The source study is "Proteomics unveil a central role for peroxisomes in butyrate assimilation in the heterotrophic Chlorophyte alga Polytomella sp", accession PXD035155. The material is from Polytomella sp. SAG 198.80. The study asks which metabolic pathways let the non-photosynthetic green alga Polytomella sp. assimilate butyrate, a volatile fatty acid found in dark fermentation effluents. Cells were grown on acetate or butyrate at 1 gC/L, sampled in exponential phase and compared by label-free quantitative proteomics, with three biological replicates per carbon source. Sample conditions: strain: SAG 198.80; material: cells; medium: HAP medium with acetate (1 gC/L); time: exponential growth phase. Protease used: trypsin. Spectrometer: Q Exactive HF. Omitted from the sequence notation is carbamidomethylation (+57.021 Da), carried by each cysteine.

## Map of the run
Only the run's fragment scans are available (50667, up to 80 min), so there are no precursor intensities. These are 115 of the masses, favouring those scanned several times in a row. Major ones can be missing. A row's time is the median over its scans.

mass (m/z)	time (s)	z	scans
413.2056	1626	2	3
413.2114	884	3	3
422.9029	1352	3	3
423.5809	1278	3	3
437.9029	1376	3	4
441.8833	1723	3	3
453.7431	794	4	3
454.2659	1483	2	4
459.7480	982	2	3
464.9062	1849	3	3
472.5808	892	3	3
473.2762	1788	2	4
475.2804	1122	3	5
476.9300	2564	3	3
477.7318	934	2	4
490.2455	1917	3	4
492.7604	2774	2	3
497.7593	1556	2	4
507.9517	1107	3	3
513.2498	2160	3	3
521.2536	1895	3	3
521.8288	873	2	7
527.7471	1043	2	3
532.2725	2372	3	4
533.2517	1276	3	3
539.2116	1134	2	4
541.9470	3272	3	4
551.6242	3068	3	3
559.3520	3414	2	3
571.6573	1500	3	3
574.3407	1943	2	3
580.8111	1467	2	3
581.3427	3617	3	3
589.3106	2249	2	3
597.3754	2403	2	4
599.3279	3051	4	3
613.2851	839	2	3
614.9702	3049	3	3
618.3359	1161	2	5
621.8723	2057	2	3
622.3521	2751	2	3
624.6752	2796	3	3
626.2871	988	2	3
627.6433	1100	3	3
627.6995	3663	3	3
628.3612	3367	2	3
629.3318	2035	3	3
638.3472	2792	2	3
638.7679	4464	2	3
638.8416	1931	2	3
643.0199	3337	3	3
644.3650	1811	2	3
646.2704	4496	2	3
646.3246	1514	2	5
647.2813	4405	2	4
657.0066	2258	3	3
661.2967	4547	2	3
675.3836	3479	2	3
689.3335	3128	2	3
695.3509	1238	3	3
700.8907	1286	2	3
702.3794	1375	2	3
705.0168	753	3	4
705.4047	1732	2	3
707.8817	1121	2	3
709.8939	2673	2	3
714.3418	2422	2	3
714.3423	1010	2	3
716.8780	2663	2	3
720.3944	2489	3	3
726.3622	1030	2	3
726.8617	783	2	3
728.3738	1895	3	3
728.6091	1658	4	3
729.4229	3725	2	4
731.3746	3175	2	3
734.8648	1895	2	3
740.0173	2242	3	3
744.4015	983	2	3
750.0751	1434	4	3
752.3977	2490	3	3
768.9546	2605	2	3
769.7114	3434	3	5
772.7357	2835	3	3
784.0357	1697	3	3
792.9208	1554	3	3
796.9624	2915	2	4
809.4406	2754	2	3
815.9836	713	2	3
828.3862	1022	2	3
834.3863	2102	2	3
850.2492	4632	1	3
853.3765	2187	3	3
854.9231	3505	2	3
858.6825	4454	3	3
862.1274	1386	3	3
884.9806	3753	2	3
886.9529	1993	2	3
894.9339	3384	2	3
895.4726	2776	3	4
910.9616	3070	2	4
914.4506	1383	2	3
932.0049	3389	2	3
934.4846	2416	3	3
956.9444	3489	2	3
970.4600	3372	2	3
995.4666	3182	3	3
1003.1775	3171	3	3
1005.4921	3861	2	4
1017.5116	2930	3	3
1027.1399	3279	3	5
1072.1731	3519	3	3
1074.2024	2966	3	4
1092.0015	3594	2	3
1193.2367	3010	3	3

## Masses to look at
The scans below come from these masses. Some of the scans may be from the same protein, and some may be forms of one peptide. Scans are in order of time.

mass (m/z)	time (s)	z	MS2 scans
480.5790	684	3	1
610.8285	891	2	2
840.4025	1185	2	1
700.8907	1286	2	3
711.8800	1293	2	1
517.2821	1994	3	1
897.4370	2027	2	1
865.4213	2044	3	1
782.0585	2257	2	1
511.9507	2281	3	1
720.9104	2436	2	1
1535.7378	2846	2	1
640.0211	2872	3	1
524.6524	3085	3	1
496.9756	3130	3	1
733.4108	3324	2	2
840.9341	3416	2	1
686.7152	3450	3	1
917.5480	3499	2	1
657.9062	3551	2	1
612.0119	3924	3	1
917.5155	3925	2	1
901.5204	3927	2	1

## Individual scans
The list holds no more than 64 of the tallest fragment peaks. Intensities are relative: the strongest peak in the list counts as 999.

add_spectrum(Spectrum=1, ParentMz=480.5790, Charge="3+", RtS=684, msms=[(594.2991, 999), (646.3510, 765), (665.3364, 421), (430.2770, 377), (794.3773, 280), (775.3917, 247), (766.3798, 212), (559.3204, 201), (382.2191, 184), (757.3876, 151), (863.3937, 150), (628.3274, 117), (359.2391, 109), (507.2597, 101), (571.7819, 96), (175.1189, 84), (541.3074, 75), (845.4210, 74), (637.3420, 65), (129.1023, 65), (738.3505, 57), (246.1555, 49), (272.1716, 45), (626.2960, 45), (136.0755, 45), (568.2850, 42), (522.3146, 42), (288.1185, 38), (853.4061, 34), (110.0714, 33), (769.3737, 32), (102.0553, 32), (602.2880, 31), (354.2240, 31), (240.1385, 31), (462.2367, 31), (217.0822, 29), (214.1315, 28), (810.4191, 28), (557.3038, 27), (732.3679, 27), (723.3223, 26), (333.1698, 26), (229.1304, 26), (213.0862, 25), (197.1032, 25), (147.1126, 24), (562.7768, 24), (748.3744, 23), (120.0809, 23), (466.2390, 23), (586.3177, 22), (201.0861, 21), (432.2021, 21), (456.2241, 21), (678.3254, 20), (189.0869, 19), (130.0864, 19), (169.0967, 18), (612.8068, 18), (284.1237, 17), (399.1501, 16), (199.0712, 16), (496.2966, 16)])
Candidate: GRPAPDAESEALAR (high, 99%)
Fragment matches: [(102.0553, "imm. E"), (169.0967, "int(PA)"), (175.1189, "y(1)+"), (189.0869, "int(ES-CO)"), (197.1032, "b(2)-NH3+"), (199.0712, "int(ES-H2O)"), (201.0861, "int(AE)"), (213.0862, "int(PD)"), (214.1315, "b(2)+"), (217.0822, "int(ES)"), (229.1304, "y(2)-NH3+"), (240.1385, "b(5)++"), (246.1555, "y(2)+"), (284.1237, "int(APD)"), (288.1185, "int(AES)"), (333.1698, "b(7)++"), (354.2240, "a(4)+"), (359.2391, "y(3)+"), (382.2191, "b(4)+"), (430.2770, "y(4)+"), (432.2021, "b(9)-H2O++"), (541.3074, "y(5)-H2O+"), (559.3204, "y(5)+"), (594.2991, "b(6)+"), (637.3420, "a(7)+"), (646.3510, "y(6)+"), (665.3364, "b(7)+"), (757.3876, "y(7)-H2O+"), (766.3798, "a(8)+"), (775.3917, "y(7)+"), (794.3773, "b(8)+"), (863.3937, "b(9)-H2O+")]

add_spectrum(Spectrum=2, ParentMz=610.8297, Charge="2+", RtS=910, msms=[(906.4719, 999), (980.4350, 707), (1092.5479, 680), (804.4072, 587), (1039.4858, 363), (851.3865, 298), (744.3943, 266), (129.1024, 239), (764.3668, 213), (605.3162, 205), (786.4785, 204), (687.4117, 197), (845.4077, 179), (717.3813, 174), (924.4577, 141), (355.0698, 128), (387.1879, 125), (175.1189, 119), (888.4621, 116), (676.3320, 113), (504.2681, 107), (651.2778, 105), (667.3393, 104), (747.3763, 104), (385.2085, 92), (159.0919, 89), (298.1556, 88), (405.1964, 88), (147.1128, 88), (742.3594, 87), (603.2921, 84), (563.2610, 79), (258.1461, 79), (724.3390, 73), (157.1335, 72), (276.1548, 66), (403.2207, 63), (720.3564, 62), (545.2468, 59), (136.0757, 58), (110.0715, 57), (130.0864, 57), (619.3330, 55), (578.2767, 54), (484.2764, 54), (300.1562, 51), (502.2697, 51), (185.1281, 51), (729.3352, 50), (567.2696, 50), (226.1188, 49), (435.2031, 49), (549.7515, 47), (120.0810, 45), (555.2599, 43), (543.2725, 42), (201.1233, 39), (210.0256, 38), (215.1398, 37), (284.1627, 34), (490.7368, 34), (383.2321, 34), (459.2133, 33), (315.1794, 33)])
Candidate: KWTSLTVEEK (high, 99%)
Fragment matches: [(129.1024, "y(1)-H2O+"), (130.0864, "y(1)-NH3+"), (147.1128, "y(1)+"), (159.0919, "imm. W"), (258.1461, "y(2)-H2O+"), (276.1548, "y(2)+"), (298.1556, "b(2)-NH3+"), (315.1794, "b(2)+"), (387.1879, "y(3)-H2O+"), (403.2207, "y(7)++"), (405.1964, "y(3)+"), (504.2681, "y(4)+"), (605.3162, "y(5)+"), (717.3813, "b(6)+"), (888.4621, "y(8)-H2O+"), (906.4719, "y(8)+"), (1092.5479, "y(9)+")]

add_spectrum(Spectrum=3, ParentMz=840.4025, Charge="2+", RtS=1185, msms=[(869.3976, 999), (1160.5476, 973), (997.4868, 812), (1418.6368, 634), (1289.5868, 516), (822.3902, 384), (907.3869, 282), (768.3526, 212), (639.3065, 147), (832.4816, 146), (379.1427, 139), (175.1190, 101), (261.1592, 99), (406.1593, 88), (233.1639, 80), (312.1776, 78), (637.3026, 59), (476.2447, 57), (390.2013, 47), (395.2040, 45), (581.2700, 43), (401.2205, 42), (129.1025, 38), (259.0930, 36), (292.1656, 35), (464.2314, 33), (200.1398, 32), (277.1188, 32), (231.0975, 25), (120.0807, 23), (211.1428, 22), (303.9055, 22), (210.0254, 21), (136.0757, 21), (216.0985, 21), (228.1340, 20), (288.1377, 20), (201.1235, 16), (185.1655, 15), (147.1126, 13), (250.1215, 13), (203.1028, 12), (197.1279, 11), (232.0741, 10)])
Candidate: IFEEYKTEYSVDR via the M+1 peak (high, 99%)
Fragment matches: [(120.0807, "imm. F"), (136.0757, "imm. Y"), (175.1190, "y(1)+"), (203.1028, "int(TE-CO)"), (231.0975, "int(TE)"), (233.1639, "a(2)+"), (259.0930, "int(EE)"), (261.1592, "b(2)+"), (277.1188, "int(FE)"), (292.1656, "int(YK)"), (390.2013, "b(3)+"), (406.1593, "int(FEE)"), (476.2447, "y(4)+"), (639.3065, "y(5)+"), (768.3526, "y(6)+"), (869.3976, "y(7)+"), (997.4868, "y(8)+"), (1160.5476, "y(9)+"), (1289.5868, "y(10)+"), (1418.6368, "y(11)+")]

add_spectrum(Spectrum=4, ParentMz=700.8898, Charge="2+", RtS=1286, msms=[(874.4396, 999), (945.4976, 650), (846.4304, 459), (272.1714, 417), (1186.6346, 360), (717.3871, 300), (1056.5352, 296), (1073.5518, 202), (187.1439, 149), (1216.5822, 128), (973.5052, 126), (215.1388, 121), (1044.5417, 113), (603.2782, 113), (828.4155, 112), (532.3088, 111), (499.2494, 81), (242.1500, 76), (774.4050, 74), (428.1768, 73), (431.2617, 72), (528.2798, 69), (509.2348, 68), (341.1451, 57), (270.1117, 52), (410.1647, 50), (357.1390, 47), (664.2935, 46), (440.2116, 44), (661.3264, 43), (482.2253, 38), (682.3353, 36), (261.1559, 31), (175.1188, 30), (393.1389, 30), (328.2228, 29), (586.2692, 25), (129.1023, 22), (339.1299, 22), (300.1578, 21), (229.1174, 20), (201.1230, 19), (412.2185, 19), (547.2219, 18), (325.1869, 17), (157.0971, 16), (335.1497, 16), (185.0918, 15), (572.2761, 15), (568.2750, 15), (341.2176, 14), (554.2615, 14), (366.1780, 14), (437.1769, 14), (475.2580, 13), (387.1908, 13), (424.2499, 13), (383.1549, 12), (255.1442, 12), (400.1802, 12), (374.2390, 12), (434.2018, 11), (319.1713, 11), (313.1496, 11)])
Candidate: TILQVEGQTGLNK (high, 99%)
Fragment matches: [(129.1023, "y(1)-H2O+"), (187.1439, "a(2)+"), (201.1230, "int(VE-CO)"), (215.1388, "b(2)+"), (229.1174, "int(VE)"), (242.1500, "int(LQ)"), (261.1559, "y(2)+"), (328.2228, "b(3)+"), (341.2176, "int(LQV)"), (374.2390, "y(3)+"), (431.2617, "y(4)+"), (528.2798, "y(10)-H2O++"), (532.3088, "y(5)+"), (717.3871, "y(7)+"), (828.4155, "y(8)-H2O+"), (846.4304, "y(8)+"), (945.4976, "y(9)+"), (1056.5352, "y(10)-NH3+"), (1073.5518, "y(10)+"), (1186.6346, "y(11)+")]

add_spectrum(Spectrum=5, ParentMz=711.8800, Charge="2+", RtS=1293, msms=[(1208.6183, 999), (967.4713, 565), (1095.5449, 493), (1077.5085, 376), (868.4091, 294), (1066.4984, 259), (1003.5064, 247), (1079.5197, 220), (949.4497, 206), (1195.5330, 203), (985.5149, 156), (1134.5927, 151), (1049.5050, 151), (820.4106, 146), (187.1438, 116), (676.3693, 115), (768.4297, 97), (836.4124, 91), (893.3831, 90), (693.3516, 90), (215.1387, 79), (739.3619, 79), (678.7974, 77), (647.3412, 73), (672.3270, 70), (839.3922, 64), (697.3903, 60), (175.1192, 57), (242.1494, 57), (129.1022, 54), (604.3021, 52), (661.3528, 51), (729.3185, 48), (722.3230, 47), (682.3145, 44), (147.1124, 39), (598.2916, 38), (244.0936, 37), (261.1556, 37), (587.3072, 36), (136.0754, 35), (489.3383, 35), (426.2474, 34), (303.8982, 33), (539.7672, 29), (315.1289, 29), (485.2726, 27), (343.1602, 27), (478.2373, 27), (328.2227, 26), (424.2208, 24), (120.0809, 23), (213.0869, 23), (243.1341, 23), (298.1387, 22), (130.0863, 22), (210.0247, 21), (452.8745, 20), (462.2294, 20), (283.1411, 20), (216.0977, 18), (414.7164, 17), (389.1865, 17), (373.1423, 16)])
Relative to scan 4, the neutral mass is about 21.98 Da heavier. Recurring here: scan 4's b(2)+, b(3)+ and y(2)+. Moved by the same mass: that scan's y(8)+ to 868.4091, y(9)+ to 967.4713, y(10)+ to 1095.5449, y(11)+ to 1208.6183.
Candidate: TILQVEGQTGLNK and a sodium ion in place of a proton (+21.982 Da), position not fixed by the fragments (fairly high, 90%)
Fragment matches: [(129.1022, "y(1)-H2O+"), (130.0863, "y(1)-NH3+"), (147.1124, "y(1)+"), (187.1438, "a(2)+"), (215.1387, "b(2)+"), (242.1494, "int(LQ)"), (261.1556, "y(2)+"), (328.2227, "b(3)+"), (539.7672, "y(10)-NH3++"), (661.3528, "y(12)++"), (868.4091, "y(8)+"), (967.4713, "y(9)+"), (1049.5050, "b(10)+"), (1077.5085, "y(10)-H2O+"), (1095.5449, "y(10)+"), (1208.6183, "y(11)+")]

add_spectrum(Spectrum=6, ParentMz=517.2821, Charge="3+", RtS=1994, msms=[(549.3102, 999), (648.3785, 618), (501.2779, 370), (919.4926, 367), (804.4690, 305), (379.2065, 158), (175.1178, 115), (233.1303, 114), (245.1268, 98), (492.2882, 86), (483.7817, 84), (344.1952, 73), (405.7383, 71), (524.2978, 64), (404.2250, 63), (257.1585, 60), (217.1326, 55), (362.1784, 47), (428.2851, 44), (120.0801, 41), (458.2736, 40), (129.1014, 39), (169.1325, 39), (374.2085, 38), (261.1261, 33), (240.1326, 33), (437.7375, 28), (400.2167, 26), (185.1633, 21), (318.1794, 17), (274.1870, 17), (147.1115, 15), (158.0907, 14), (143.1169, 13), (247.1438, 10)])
Candidate: M[+15.9949]IIEKDGVVGLFGR (high, 99%)
Fragment matches: [(120.0801, "imm. F"), (158.0907, "y(1)-NH3+"), (175.1178, "y(1)+"), (233.1303, "a(2)+"), (261.1261, "b(2)+"), (318.1794, "int(GLF)"), (362.1784, "y(3)-NH3+"), (374.2085, "b(3)+"), (379.2065, "y(3)+"), (400.2167, "int(KDGV)"), (492.2882, "y(4)+"), (524.2978, "y(10)++"), (549.3102, "y(5)+"), (648.3785, "y(6)+"), (804.4690, "y(8)+"), (919.4926, "y(9)+")]

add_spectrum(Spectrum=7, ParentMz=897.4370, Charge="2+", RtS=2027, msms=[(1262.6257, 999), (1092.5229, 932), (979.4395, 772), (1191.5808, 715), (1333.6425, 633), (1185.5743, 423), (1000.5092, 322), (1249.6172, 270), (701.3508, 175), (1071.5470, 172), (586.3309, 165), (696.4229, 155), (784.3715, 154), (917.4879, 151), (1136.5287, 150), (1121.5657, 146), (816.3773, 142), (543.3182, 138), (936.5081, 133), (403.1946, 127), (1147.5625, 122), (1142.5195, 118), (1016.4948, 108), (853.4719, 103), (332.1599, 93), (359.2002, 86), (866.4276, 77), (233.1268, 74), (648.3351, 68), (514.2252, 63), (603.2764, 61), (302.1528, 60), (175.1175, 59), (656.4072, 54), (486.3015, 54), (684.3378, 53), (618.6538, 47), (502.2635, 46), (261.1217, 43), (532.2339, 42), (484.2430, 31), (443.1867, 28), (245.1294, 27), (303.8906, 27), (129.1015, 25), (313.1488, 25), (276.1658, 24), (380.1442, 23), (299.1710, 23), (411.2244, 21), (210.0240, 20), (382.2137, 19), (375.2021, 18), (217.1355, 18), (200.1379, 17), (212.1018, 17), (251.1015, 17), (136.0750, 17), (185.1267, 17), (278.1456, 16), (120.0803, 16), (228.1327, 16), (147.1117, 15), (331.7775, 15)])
Candidate: unassigned

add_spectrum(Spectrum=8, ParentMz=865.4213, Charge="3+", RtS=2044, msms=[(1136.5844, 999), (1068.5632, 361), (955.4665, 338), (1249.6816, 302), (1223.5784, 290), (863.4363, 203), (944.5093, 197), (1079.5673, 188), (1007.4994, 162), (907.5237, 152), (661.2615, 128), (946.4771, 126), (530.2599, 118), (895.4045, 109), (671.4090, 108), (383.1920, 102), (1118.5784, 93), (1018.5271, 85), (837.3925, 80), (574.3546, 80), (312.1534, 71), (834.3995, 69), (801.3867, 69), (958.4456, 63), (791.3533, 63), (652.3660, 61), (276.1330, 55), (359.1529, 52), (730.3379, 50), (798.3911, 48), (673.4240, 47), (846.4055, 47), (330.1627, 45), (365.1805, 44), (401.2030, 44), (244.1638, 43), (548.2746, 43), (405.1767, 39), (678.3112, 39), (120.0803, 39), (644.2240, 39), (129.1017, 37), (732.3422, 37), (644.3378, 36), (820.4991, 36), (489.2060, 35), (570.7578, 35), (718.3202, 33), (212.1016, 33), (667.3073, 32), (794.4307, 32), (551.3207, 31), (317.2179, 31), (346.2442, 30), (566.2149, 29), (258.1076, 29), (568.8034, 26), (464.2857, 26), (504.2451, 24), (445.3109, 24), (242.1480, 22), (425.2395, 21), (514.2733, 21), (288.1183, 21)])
Candidate: ESLLQNPNYNGDIGGDSFVEVAKK (fairly high, 90%)
Fragment matches: [(120.0803, "imm. F"), (129.1017, "y(1)-H2O+"), (212.1016, "int(NP)"), (242.1480, "int(LQ)"), (312.1534, "b(3)-H2O+"), (330.1627, "b(3)+"), (346.2442, "y(3)+"), (425.2395, "b(4)-H2O+"), (445.3109, "y(4)+"), (489.2060, "int(NPNY)"), (568.8034, "y(11)++"), (574.3546, "y(5)+"), (673.4240, "y(6)+"), (820.4991, "y(7)+"), (907.5237, "y(8)+"), (946.4771, "y(18)-H2O++"), (955.4665, "y(18)++"), (1079.5673, "y(10)+"), (1118.5784, "y(11)-H2O+"), (1136.5844, "y(11)+"), (1249.6816, "y(12)+")]

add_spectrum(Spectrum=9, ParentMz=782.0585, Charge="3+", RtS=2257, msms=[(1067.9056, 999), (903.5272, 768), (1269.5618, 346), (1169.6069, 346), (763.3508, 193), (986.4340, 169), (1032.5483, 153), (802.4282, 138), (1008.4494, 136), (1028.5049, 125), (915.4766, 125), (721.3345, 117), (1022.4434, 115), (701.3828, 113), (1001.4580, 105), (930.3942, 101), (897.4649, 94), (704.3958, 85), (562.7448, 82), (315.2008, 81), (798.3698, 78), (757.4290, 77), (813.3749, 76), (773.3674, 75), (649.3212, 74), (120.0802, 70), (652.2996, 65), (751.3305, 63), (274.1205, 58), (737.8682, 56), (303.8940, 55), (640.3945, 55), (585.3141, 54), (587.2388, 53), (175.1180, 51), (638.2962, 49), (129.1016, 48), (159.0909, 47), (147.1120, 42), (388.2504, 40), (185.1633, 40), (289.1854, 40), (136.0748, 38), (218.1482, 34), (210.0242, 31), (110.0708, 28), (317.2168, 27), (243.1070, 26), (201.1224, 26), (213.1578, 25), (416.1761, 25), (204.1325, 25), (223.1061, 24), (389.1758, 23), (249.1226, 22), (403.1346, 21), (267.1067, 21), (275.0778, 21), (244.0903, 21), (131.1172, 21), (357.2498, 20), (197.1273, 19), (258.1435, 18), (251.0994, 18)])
Candidate: ICNQQFAEAIHEPGLTFVAAK (fairly high, 90%)
Fragment matches: [(110.0708, "imm. H"), (120.0802, "imm. F"), (129.1016, "y(1)-H2O+"), (147.1120, "y(1)+"), (201.1224, "y(2)-NH3+"), (218.1482, "y(2)+"), (274.1205, "b(2)+"), (289.1854, "y(3)+"), (388.2504, "y(4)+"), (403.1346, "int(CNQ)"), (585.3141, "y(11)++"), (721.3345, "b(12)++"), (798.3698, "b(14)++"), (903.5272, "y(9)+"), (1028.5049, "b(18)++"), (1032.5483, "y(10)+"), (1169.6069, "y(11)+")]

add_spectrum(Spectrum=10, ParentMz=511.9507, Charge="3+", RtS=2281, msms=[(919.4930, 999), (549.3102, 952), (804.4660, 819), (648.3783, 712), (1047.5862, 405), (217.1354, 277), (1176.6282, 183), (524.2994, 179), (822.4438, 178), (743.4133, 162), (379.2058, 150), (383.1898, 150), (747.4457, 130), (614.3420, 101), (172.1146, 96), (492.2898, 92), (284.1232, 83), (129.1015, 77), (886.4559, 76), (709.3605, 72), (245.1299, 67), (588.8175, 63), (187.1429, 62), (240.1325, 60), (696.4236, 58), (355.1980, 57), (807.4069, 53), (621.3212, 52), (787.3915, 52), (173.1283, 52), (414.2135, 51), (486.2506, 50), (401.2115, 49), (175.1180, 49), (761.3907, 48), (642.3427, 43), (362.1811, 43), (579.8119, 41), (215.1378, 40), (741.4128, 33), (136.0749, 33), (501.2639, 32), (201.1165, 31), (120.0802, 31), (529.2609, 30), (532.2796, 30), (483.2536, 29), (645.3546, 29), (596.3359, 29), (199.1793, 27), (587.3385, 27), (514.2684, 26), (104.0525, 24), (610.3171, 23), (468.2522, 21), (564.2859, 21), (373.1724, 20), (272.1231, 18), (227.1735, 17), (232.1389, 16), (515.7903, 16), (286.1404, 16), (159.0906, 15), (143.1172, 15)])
Against scan 6, the neutral mass is about 15.99 Da lighter. The peaks in common include that scan's y(1)+, y(3)+, y(4)+, y(5)+, y(6)+, y(8)+, y(9)+ and y(10)++. Shifted by that mass: scan 6's b(2)+ to 245.1299.
Candidate: MIIEKDGVVGLFGR (high, 99%)
Fragment matches: [(104.0525, "imm. M"), (120.0802, "imm. F"), (175.1180, "y(1)+"), (199.1793, "int(II-CO)"), (217.1354, "a(2)+"), (227.1735, "int(II)"), (232.1389, "y(2)+"), (245.1299, "b(2)+"), (272.1231, "int(DGV)"), (362.1811, "y(3)-NH3+"), (379.2058, "y(3)+"), (486.2506, "int(IEKD)"), (492.2898, "y(4)+"), (524.2994, "y(10)++"), (532.2796, "y(5)-NH3+"), (549.3102, "y(5)+"), (579.8119, "y(11)-H2O++"), (588.8175, "y(11)++"), (645.3546, "y(12)++"), (648.3783, "y(6)+"), (747.4457, "y(7)+"), (787.3915, "b(7)+"), (804.4660, "y(8)+"), (886.4559, "b(8)+"), (919.4930, "y(9)+"), (1047.5862, "y(10)+"), (1176.6282, "y(11)+")]

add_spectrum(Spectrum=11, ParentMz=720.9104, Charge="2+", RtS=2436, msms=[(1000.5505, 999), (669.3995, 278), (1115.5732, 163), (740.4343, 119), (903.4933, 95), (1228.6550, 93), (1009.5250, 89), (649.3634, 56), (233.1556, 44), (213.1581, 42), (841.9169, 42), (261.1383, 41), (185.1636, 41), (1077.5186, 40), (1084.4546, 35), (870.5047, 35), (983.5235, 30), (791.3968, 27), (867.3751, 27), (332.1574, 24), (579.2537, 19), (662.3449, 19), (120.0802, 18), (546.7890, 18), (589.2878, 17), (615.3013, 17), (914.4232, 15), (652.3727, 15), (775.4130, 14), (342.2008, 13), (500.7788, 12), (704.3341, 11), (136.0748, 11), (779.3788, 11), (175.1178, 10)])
Candidate: VLLDPYAPLVQGR (high, 99%)
Fragment matches: [(136.0748, "imm. Y"), (175.1178, "y(1)+"), (185.1636, "a(2)+"), (213.1581, "b(2)+"), (332.1574, "int(PYA)"), (342.2008, "int(LLD)"), (500.7788, "y(9)++"), (652.3727, "y(6)-NH3+"), (669.3995, "y(6)+"), (740.4343, "y(7)+"), (903.4933, "y(8)+"), (983.5235, "y(9)-NH3+"), (1000.5505, "y(9)+"), (1115.5732, "y(10)+"), (1228.6550, "y(11)+")]

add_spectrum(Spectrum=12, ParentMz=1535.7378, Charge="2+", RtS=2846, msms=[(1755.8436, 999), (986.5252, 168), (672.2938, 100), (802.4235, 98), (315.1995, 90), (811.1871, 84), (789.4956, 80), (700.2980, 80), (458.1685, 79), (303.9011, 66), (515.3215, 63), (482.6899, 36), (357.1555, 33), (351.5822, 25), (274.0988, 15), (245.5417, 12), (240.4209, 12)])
Candidate: none found

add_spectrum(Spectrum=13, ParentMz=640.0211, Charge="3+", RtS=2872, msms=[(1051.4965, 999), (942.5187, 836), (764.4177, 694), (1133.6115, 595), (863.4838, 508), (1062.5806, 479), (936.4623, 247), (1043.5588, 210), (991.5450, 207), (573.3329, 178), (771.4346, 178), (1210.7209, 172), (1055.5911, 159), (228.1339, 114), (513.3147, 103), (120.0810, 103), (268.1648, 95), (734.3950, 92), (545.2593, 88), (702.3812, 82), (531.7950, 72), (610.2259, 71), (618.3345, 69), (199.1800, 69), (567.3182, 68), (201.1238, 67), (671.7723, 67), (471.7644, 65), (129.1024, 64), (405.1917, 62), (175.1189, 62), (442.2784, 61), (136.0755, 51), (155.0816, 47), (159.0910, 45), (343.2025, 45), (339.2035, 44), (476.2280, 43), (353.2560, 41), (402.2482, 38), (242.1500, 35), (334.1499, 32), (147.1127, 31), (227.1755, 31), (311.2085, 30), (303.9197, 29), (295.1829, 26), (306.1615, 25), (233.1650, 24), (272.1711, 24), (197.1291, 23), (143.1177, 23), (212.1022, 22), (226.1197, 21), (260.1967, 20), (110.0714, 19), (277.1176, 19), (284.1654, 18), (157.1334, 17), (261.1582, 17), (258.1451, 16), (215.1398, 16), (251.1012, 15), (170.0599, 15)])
Candidate: LPGIAFWAAQVGGHAVAPR (high, 99%)
Fragment matches: [(110.0714, "imm. H"), (120.0810, "imm. F"), (155.0816, "int(PG)"), (159.0910, "imm. W"), (175.1189, "y(1)+"), (228.1339, "int(QV)"), (242.1500, "int(GIA)"), (268.1648, "b(3)+"), (272.1711, "y(2)+"), (339.2035, "int(PGIA)"), (405.1917, "int(AFW)"), (442.2784, "y(4)+"), (476.2280, "int(AFWA)"), (513.3147, "y(5)+"), (531.7950, "y(11)++"), (567.3182, "y(12)++"), (764.4177, "y(8)+"), (863.4838, "y(9)+"), (991.5450, "y(10)+"), (1062.5806, "y(11)+"), (1133.6115, "y(12)+")]

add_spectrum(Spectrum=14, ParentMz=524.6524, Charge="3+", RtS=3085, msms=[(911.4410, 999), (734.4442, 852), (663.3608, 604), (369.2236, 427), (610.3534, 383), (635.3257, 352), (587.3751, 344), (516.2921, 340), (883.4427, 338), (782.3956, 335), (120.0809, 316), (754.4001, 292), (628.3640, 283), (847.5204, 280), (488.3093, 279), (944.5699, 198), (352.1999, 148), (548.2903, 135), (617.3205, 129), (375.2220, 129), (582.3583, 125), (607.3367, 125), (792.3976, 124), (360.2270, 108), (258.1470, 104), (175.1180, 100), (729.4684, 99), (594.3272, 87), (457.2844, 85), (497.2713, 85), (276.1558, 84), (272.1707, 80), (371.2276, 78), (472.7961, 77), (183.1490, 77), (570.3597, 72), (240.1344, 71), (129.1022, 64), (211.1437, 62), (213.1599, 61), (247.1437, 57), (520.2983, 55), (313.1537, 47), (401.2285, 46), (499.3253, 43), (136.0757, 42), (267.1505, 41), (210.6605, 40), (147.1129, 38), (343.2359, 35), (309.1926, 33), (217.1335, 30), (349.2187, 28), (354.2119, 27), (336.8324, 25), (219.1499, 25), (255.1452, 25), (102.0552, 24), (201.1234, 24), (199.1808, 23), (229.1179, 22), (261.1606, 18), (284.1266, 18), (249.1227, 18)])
Candidate: EKLSGLPLFVLVEK (high, 99%)
Fragment matches: [(102.0552, "a(1)+"), (120.0809, "imm. F"), (129.1022, "y(1)-H2O+"), (147.1129, "y(1)+"), (240.1344, "b(2)-H2O+"), (258.1470, "b(2)+"), (276.1558, "y(2)+"), (343.2359, "a(3)+"), (354.2119, "b(7)-H2O++"), (360.2270, "int(LFV)"), (371.2276, "b(3)+"), (375.2220, "y(3)+"), (472.7961, "y(8)++"), (488.3093, "y(4)+"), (497.2713, "b(5)-H2O+"), (570.3597, "y(5)-NH3+"), (587.3751, "y(5)+"), (610.3534, "b(6)-H2O+"), (628.3640, "b(6)+"), (734.4442, "y(6)+"), (847.5204, "y(7)+"), (944.5699, "y(8)+")]
Probably mixed in: RPFFSFEFFPPR, 3+, precursor 525.27. Ions: y(1)+ 175.1180, y(2)+ 272.1707, y(3)+ 369.2236, b(3)+ 401.2285, y(4)+ 516.2921, b(5)+ 635.3257, y(5)+ 663.3608, b(6)+ 782.3956, y(6)+ 792.3976, b(7)+ 911.4410

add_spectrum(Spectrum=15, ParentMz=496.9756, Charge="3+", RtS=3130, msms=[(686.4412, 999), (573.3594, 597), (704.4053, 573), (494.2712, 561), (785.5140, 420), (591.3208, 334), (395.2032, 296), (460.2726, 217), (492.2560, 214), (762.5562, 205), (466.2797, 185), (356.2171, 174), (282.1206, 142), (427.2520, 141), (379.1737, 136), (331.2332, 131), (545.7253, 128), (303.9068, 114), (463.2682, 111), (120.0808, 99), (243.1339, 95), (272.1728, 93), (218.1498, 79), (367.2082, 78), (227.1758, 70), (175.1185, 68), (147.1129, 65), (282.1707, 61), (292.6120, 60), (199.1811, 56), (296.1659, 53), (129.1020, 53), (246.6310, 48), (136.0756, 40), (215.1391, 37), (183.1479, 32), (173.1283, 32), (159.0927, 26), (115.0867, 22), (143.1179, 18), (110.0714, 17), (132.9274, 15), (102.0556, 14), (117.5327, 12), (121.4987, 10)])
Candidate: GSHIVPLVLLELAK (high, 99%)
Fragment matches: [(102.0556, "imm. E"), (110.0714, "imm. H"), (129.1020, "y(1)-H2O+"), (147.1129, "y(1)+"), (199.1811, "int(LL-CO)"), (215.1391, "int(LE-CO)"), (218.1498, "y(2)+"), (227.1758, "int(LL)"), (243.1339, "int(LE)"), (282.1206, "b(3)+"), (296.1659, "b(6)++"), (331.2332, "y(3)+"), (356.2171, "int(LLE)"), (367.2082, "a(4)+"), (395.2032, "b(4)+"), (427.2520, "int(LELA)"), (460.2726, "y(4)+"), (466.2797, "a(5)+"), (494.2712, "b(5)+"), (573.3594, "y(5)+"), (591.3208, "b(6)+"), (686.4412, "y(6)+"), (704.4053, "b(7)+"), (785.5140, "y(7)+")]

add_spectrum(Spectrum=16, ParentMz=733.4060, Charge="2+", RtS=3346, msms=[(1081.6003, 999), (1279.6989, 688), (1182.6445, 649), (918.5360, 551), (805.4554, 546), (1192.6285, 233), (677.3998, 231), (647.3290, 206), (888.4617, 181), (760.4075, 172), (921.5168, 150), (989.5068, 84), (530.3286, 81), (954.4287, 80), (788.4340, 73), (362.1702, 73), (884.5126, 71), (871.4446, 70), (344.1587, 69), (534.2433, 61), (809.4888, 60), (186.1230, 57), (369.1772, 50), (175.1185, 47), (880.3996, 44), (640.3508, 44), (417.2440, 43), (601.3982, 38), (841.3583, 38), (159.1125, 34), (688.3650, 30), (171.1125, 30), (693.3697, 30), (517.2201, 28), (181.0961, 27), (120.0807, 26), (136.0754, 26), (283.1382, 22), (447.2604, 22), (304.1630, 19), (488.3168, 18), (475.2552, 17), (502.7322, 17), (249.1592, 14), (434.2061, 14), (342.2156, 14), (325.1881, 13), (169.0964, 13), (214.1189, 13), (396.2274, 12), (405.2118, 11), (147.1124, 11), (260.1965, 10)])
Candidate: SVPTYIQFILER (high, 99%)
Fragment matches: [(120.0807, "imm. F"), (136.0754, "imm. Y"), (159.1125, "a(2)+"), (169.0964, "b(2)-H2O+"), (175.1185, "y(1)+"), (304.1630, "y(2)+"), (344.1587, "int(PTY-H2O)"), (362.1702, "int(PTY)"), (405.2118, "int(YIQ)"), (417.2440, "y(3)+"), (475.2552, "int(PTYI)"), (530.3286, "y(4)+"), (640.3508, "y(10)++"), (677.3998, "y(5)+"), (788.4340, "y(6)-NH3+"), (805.4554, "y(6)+"), (918.5360, "y(7)+"), (1081.6003, "y(8)+"), (1182.6445, "y(9)+"), (1279.6989, "y(10)+")]

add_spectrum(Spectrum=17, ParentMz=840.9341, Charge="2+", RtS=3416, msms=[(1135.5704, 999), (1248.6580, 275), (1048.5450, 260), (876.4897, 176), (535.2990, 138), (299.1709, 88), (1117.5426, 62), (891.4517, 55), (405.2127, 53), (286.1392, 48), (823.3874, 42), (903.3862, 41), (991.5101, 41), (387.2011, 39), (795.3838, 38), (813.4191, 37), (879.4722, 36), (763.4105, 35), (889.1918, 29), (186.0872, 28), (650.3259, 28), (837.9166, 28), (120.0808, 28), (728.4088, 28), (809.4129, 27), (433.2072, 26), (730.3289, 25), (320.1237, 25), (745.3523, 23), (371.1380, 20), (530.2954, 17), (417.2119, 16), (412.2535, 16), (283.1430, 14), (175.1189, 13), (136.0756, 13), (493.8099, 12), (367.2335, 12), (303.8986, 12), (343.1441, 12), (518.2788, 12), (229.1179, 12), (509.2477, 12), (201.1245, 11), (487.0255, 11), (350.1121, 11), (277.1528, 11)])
Candidate: LDGFISGDILDFGGVR (high, 99%)
Fragment matches: [(120.0808, "imm. F"), (175.1189, "y(1)+"), (201.1245, "a(2)+"), (229.1179, "b(2)+"), (286.1392, "b(3)+"), (320.1237, "int(DGF)"), (405.2127, "a(4)+"), (433.2072, "b(4)+"), (535.2990, "y(5)+"), (650.3259, "y(6)+"), (763.4105, "y(7)+"), (876.4897, "y(8)+"), (991.5101, "y(9)+"), (1048.5450, "y(10)+"), (1135.5704, "y(11)+"), (1248.6580, "y(12)+")]

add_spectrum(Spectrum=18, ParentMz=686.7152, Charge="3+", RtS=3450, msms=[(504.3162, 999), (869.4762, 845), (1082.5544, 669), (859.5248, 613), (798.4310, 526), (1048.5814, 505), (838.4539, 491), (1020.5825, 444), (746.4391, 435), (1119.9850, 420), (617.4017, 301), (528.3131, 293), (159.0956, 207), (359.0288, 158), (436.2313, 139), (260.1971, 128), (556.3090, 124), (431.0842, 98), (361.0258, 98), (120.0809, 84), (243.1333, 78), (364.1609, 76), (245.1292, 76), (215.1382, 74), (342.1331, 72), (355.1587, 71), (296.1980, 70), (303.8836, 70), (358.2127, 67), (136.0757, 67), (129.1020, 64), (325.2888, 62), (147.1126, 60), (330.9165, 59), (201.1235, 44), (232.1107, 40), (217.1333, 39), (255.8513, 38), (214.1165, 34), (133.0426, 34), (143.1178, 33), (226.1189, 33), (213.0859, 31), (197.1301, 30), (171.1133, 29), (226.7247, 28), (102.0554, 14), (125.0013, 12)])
Candidate: KAGGEILEAACVIELPFLK (high, 99%)
Fragment matches: [(102.0554, "imm. E"), (120.0809, "b(3)-H2O++"), (129.1020, "y(1)-H2O+"), (133.0426, "imm. C(cam)"), (147.1126, "y(1)+"), (215.1382, "int(EI-CO)"), (217.1333, "int(PF-CO)"), (243.1333, "int(EI)"), (245.1292, "int(PF)"), (260.1971, "y(2)+"), (358.2127, "int(LPF)"), (504.3162, "y(4)+"), (528.3131, "a(6)+"), (556.3090, "b(6)+"), (617.4017, "y(5)+"), (746.4391, "y(6)+"), (798.4310, "b(8)+"), (859.5248, "y(7)+"), (869.4762, "b(9)+")]

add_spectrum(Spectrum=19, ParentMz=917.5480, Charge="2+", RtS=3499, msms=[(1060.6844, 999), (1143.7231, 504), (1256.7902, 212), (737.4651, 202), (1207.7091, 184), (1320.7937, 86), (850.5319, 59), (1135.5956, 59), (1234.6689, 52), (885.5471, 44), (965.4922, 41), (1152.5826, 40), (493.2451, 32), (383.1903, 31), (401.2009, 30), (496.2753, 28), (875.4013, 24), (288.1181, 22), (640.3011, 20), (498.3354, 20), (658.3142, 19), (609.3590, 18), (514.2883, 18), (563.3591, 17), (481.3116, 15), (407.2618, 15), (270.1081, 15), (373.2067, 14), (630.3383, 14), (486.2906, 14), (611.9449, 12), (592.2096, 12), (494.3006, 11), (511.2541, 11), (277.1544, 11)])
Candidate: ADTILIM[+15.9949]PIIPAAPLLR (fairly high, 90%)
Fragment matches: [(270.1081, "b(3)-H2O+"), (288.1181, "b(3)+"), (373.2067, "a(4)+"), (383.1903, "b(4)-H2O+"), (401.2009, "b(4)+"), (481.3116, "y(4)-NH3+"), (486.2906, "a(5)+"), (496.2753, "b(5)-H2O+"), (498.3354, "y(4)+"), (514.2883, "b(5)+"), (609.3590, "b(6)-H2O+"), (737.4651, "y(7)+"), (885.5471, "precursor-CH4SO++"), (1060.6844, "y(10)+"), (1143.7231, "y(11)-CH4SO+"), (1207.7091, "y(11)+"), (1320.7937, "y(12)+")]

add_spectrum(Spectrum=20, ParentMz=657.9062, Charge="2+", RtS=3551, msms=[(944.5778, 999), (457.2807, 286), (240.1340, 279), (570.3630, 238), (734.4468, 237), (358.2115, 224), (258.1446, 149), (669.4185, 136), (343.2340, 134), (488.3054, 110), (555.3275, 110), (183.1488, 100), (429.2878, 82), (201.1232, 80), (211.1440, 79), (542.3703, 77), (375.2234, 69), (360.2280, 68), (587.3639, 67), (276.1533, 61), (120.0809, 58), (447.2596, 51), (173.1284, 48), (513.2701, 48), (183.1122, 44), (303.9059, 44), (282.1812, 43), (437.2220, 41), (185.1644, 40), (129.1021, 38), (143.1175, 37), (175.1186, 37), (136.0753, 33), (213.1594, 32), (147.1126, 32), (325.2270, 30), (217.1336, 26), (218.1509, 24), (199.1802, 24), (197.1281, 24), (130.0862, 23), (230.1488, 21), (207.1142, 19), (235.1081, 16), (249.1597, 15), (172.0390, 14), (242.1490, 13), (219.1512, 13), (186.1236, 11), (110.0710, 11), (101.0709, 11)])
Against scan 14, the neutral mass is about 257.14 Da lighter. The peaks in common include that scan's y(1)+, y(2)+, y(3)+, y(4)+, y(6)+ and y(8)+.
Candidate: LSGLPLFVLVEK (high, 99%)
Fragment matches: [(120.0809, "imm. F"), (129.1021, "y(1)-H2O+"), (130.0862, "y(1)-NH3+"), (147.1126, "y(1)+"), (173.1284, "a(2)+"), (183.1122, "b(2)-H2O+"), (183.1488, "int(LP-CO)"), (185.1644, "int(VL-CO)"), (201.1232, "b(2)+"), (211.1440, "int(LP)"), (213.1594, "int(VL)"), (230.1488, "a(3)+"), (240.1340, "b(3)-H2O+"), (258.1446, "b(3)+"), (276.1533, "y(2)+"), (358.2115, "int(PLF)"), (360.2280, "int(LFV)"), (375.2234, "y(3)+"), (457.2807, "int(PLFV)"), (488.3054, "y(4)+"), (570.3630, "int(PLFVL)"), (734.4468, "y(6)+"), (944.5778, "y(8)+")]

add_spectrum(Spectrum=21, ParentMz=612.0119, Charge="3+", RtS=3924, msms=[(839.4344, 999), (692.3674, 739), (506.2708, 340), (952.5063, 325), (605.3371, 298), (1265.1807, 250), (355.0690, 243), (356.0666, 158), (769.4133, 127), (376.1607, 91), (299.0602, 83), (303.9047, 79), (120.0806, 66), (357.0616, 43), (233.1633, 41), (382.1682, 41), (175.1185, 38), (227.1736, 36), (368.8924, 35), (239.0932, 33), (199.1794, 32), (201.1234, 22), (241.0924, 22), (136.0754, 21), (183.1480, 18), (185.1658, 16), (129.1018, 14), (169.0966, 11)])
Candidate: IISNGVQGILFSVLW[+31.9898]R (fairly high, 90%)
Fragment matches: [(120.0806, "imm. F"), (175.1185, "y(1)+"), (199.1794, "a(2)+"), (201.1234, "int(IS)"), (227.1736, "b(2)+"), (376.1607, "y(2)-NH3+"), (506.2708, "y(3)+"), (605.3371, "y(4)+"), (692.3674, "y(5)+"), (769.4133, "b(8)+"), (839.4344, "y(6)+")]

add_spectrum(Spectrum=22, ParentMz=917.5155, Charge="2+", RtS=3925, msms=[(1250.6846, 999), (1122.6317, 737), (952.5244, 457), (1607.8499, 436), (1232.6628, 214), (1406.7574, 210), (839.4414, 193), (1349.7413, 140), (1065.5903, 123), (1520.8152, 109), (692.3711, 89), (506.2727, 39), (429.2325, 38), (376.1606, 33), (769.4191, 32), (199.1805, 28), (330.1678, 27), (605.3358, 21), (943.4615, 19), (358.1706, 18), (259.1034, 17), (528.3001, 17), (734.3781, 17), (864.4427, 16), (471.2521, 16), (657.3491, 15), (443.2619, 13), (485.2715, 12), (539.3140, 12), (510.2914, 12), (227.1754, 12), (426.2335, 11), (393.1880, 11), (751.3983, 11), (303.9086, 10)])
Same neutral mass as scan 21, in a different charge state and at about the same time. The peaks in common include that scan's b(2)+, b(8)+, y(3)+, y(4)+, y(5)+ and y(6)+.
Candidate: IISNGVQGILFSVLW[+31.9898]R (fairly high, 90%)
Fragment matches: [(199.1805, "a(2)+"), (227.1754, "b(2)+"), (259.1034, "int(SNG)"), (358.1706, "int(SNGV)"), (376.1606, "y(2)-NH3+"), (393.1880, "y(2)+"), (485.2715, "b(5)+"), (506.2727, "y(3)+"), (605.3358, "y(4)+"), (692.3711, "y(5)+"), (751.3983, "b(8)-H2O+"), (769.4191, "b(8)+"), (839.4414, "y(6)+"), (952.5244, "y(7)+"), (1122.6317, "y(9)+"), (1232.6628, "y(10)-H2O+"), (1250.6846, "y(10)+"), (1349.7413, "y(11)+"), (1406.7574, "y(12)+"), (1520.8152, "y(13)+"), (1607.8499, "y(14)+")]

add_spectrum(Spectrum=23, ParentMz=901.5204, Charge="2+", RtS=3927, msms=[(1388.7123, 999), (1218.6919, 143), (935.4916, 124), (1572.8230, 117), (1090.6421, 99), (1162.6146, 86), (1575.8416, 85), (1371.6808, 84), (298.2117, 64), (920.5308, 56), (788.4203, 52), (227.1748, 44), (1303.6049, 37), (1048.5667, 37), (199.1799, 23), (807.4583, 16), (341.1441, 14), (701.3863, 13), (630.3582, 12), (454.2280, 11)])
Compared with scan 22, this peptide measures about 31.99 Da lighter. Recurring here: that scan's b(2)+. Moved by the same mass: that scan's y(6)+ to 807.4583, y(7)+ to 920.5308, y(9)+ to 1090.6421, y(10)+ to 1218.6919, y(14)+ to 1575.8416.
Candidate: IISNGVQGILFSVLWR (fairly high, 90%)
Fragment matches: [(199.1799, "a(2)+"), (227.1748, "b(2)+"), (788.4203, "y(14)++"), (807.4583, "y(6)+"), (920.5308, "y(7)+"), (1090.6421, "y(9)+"), (1218.6919, "y(10)+"), (1575.8416, "y(14)+")]
Probably mixed in: IIALPENIFSALLNDR, 2+, precursor 900.01. Ions: b(3)+ 298.2117, y(5)+ 630.3582, y(6)+ 701.3863, y(8)+ 935.4916, y(9)+ 1048.5667, y(10)+ 1162.6146, y(12)+ 1388.7123, y(14)+ 1572.8230

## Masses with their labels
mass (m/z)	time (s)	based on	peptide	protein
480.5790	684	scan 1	GRPAPDAESEALAR	Uncharacterized protein (A0A7S0YIJ2)
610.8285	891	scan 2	KWTSLTVEEK	Uncharacterized protein (A0A7S0YEU9)
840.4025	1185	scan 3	IFEEYKTEYSVDR via the M+1 peak	adenine phosphoribosyltransferase (A0A7S0V746)
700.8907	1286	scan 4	TILQVEGQTGLNK	Mitochondrial carrier protein (A0A7S0UTU9)
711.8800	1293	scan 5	TILQVEGQTGLNK, carrying a sodium ion in place of a proton (+21.982 Da) at an undetermined site	Mitochondrial carrier protein (A0A7S0UTU9)
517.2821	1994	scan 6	M[+15.9949]IIEKDGVVGLFGR	Mitochondrial carrier protein (A0A7S0UTU9)
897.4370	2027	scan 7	no label	-
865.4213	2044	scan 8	ESLLQNPNYNGDIGGDSFVEVAKK	Uncharacterized protein (A0A7S0YEU9)
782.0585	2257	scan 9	ICNQQFAEAIHEPGLTFVAAK	Peptidase A1 domain-containing protein (A0A7S0V4E9)
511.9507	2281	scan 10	MIIEKDGVVGLFGR	Mitochondrial carrier protein (A0A7S0UTU9)
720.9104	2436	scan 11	VLLDPYAPLVQGR	Isoamylase-type starch debranching enzyme (A6XGT0)
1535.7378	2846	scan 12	no label	-
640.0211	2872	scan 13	LPGIAFWAAQVGGHAVAPR	Uncharacterized protein (A0A7S0YIJ2)
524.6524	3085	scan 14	EKLSGLPLFVLVEK	adenine phosphoribosyltransferase (A0A7S0V746)
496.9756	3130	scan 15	GSHIVPLVLLELAK	Uncharacterized protein (A0A7S0YIJ2)
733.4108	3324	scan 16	SVPTYIQFILER	Uncharacterized protein (A0A7S0YEU9)
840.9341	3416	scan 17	LDGFISGDILDFGGVR	Peptidase A1 domain-containing protein (A0A7S0V4E9)
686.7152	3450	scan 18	KAGGEILEAACVIELPFLK	adenine phosphoribosyltransferase (A0A7S0V746)
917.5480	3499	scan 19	ADTILIM[+15.9949]PIIPAAPLLR	Uncharacterized protein (A0A7S0VIL0)
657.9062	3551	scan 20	LSGLPLFVLVEK	adenine phosphoribosyltransferase (A0A7S0V746)
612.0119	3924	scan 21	IISNGVQGILFSVLW[+31.9898]R	Mitochondrial carrier protein (A0A7S0UTU9)
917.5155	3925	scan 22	IISNGVQGILFSVLW[+31.9898]R	Mitochondrial carrier protein (A0A7S0UTU9)
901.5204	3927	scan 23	IISNGVQGILFSVLWR	Mitochondrial carrier protein (A0A7S0UTU9)

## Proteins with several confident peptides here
- Scans 1, 13 and 15: 3 peptides of Uncharacterized protein (PPAR00522_LOCUS15370, A0A7S0YIJ2, Polytomella parva). These scans cover residues 26-58 and 83-96 of its 611 residues.
- Scans 2, 8 and 16: 3 peptides of Uncharacterized protein (PPAR00522_LOCUS8810, A0A7S0YEU9, Polytomella parva). These scans cover residues 84-95 and 169-201 of its 236 residues.
- Scans 3, 14, 18 and 20: 4 peptides of adenine phosphoribosyltransferase (PPAR00522_LOCUS13915, A0A7S0V746, Polytomella parva). These scans cover residues 96-108, 144-162 and 165-178 of its 181 residues.
- Scans 4, 5, 6, 10, 21, 22 and 23: 3 peptides of Mitochondrial carrier protein (PPAR00522_LOCUS7748, A0A7S0UTU9, Polytomella parva). These scans cover residues 223-235, 330-343 and 349-364 of its 386 residues.
- Scans 9 and 17: 2 peptides of Peptidase A1 domain-containing protein (PPAR00522_LOCUS14634, A0A7S0V4E9, Polytomella parva). These scans cover residues 136-172 of its 821 residues.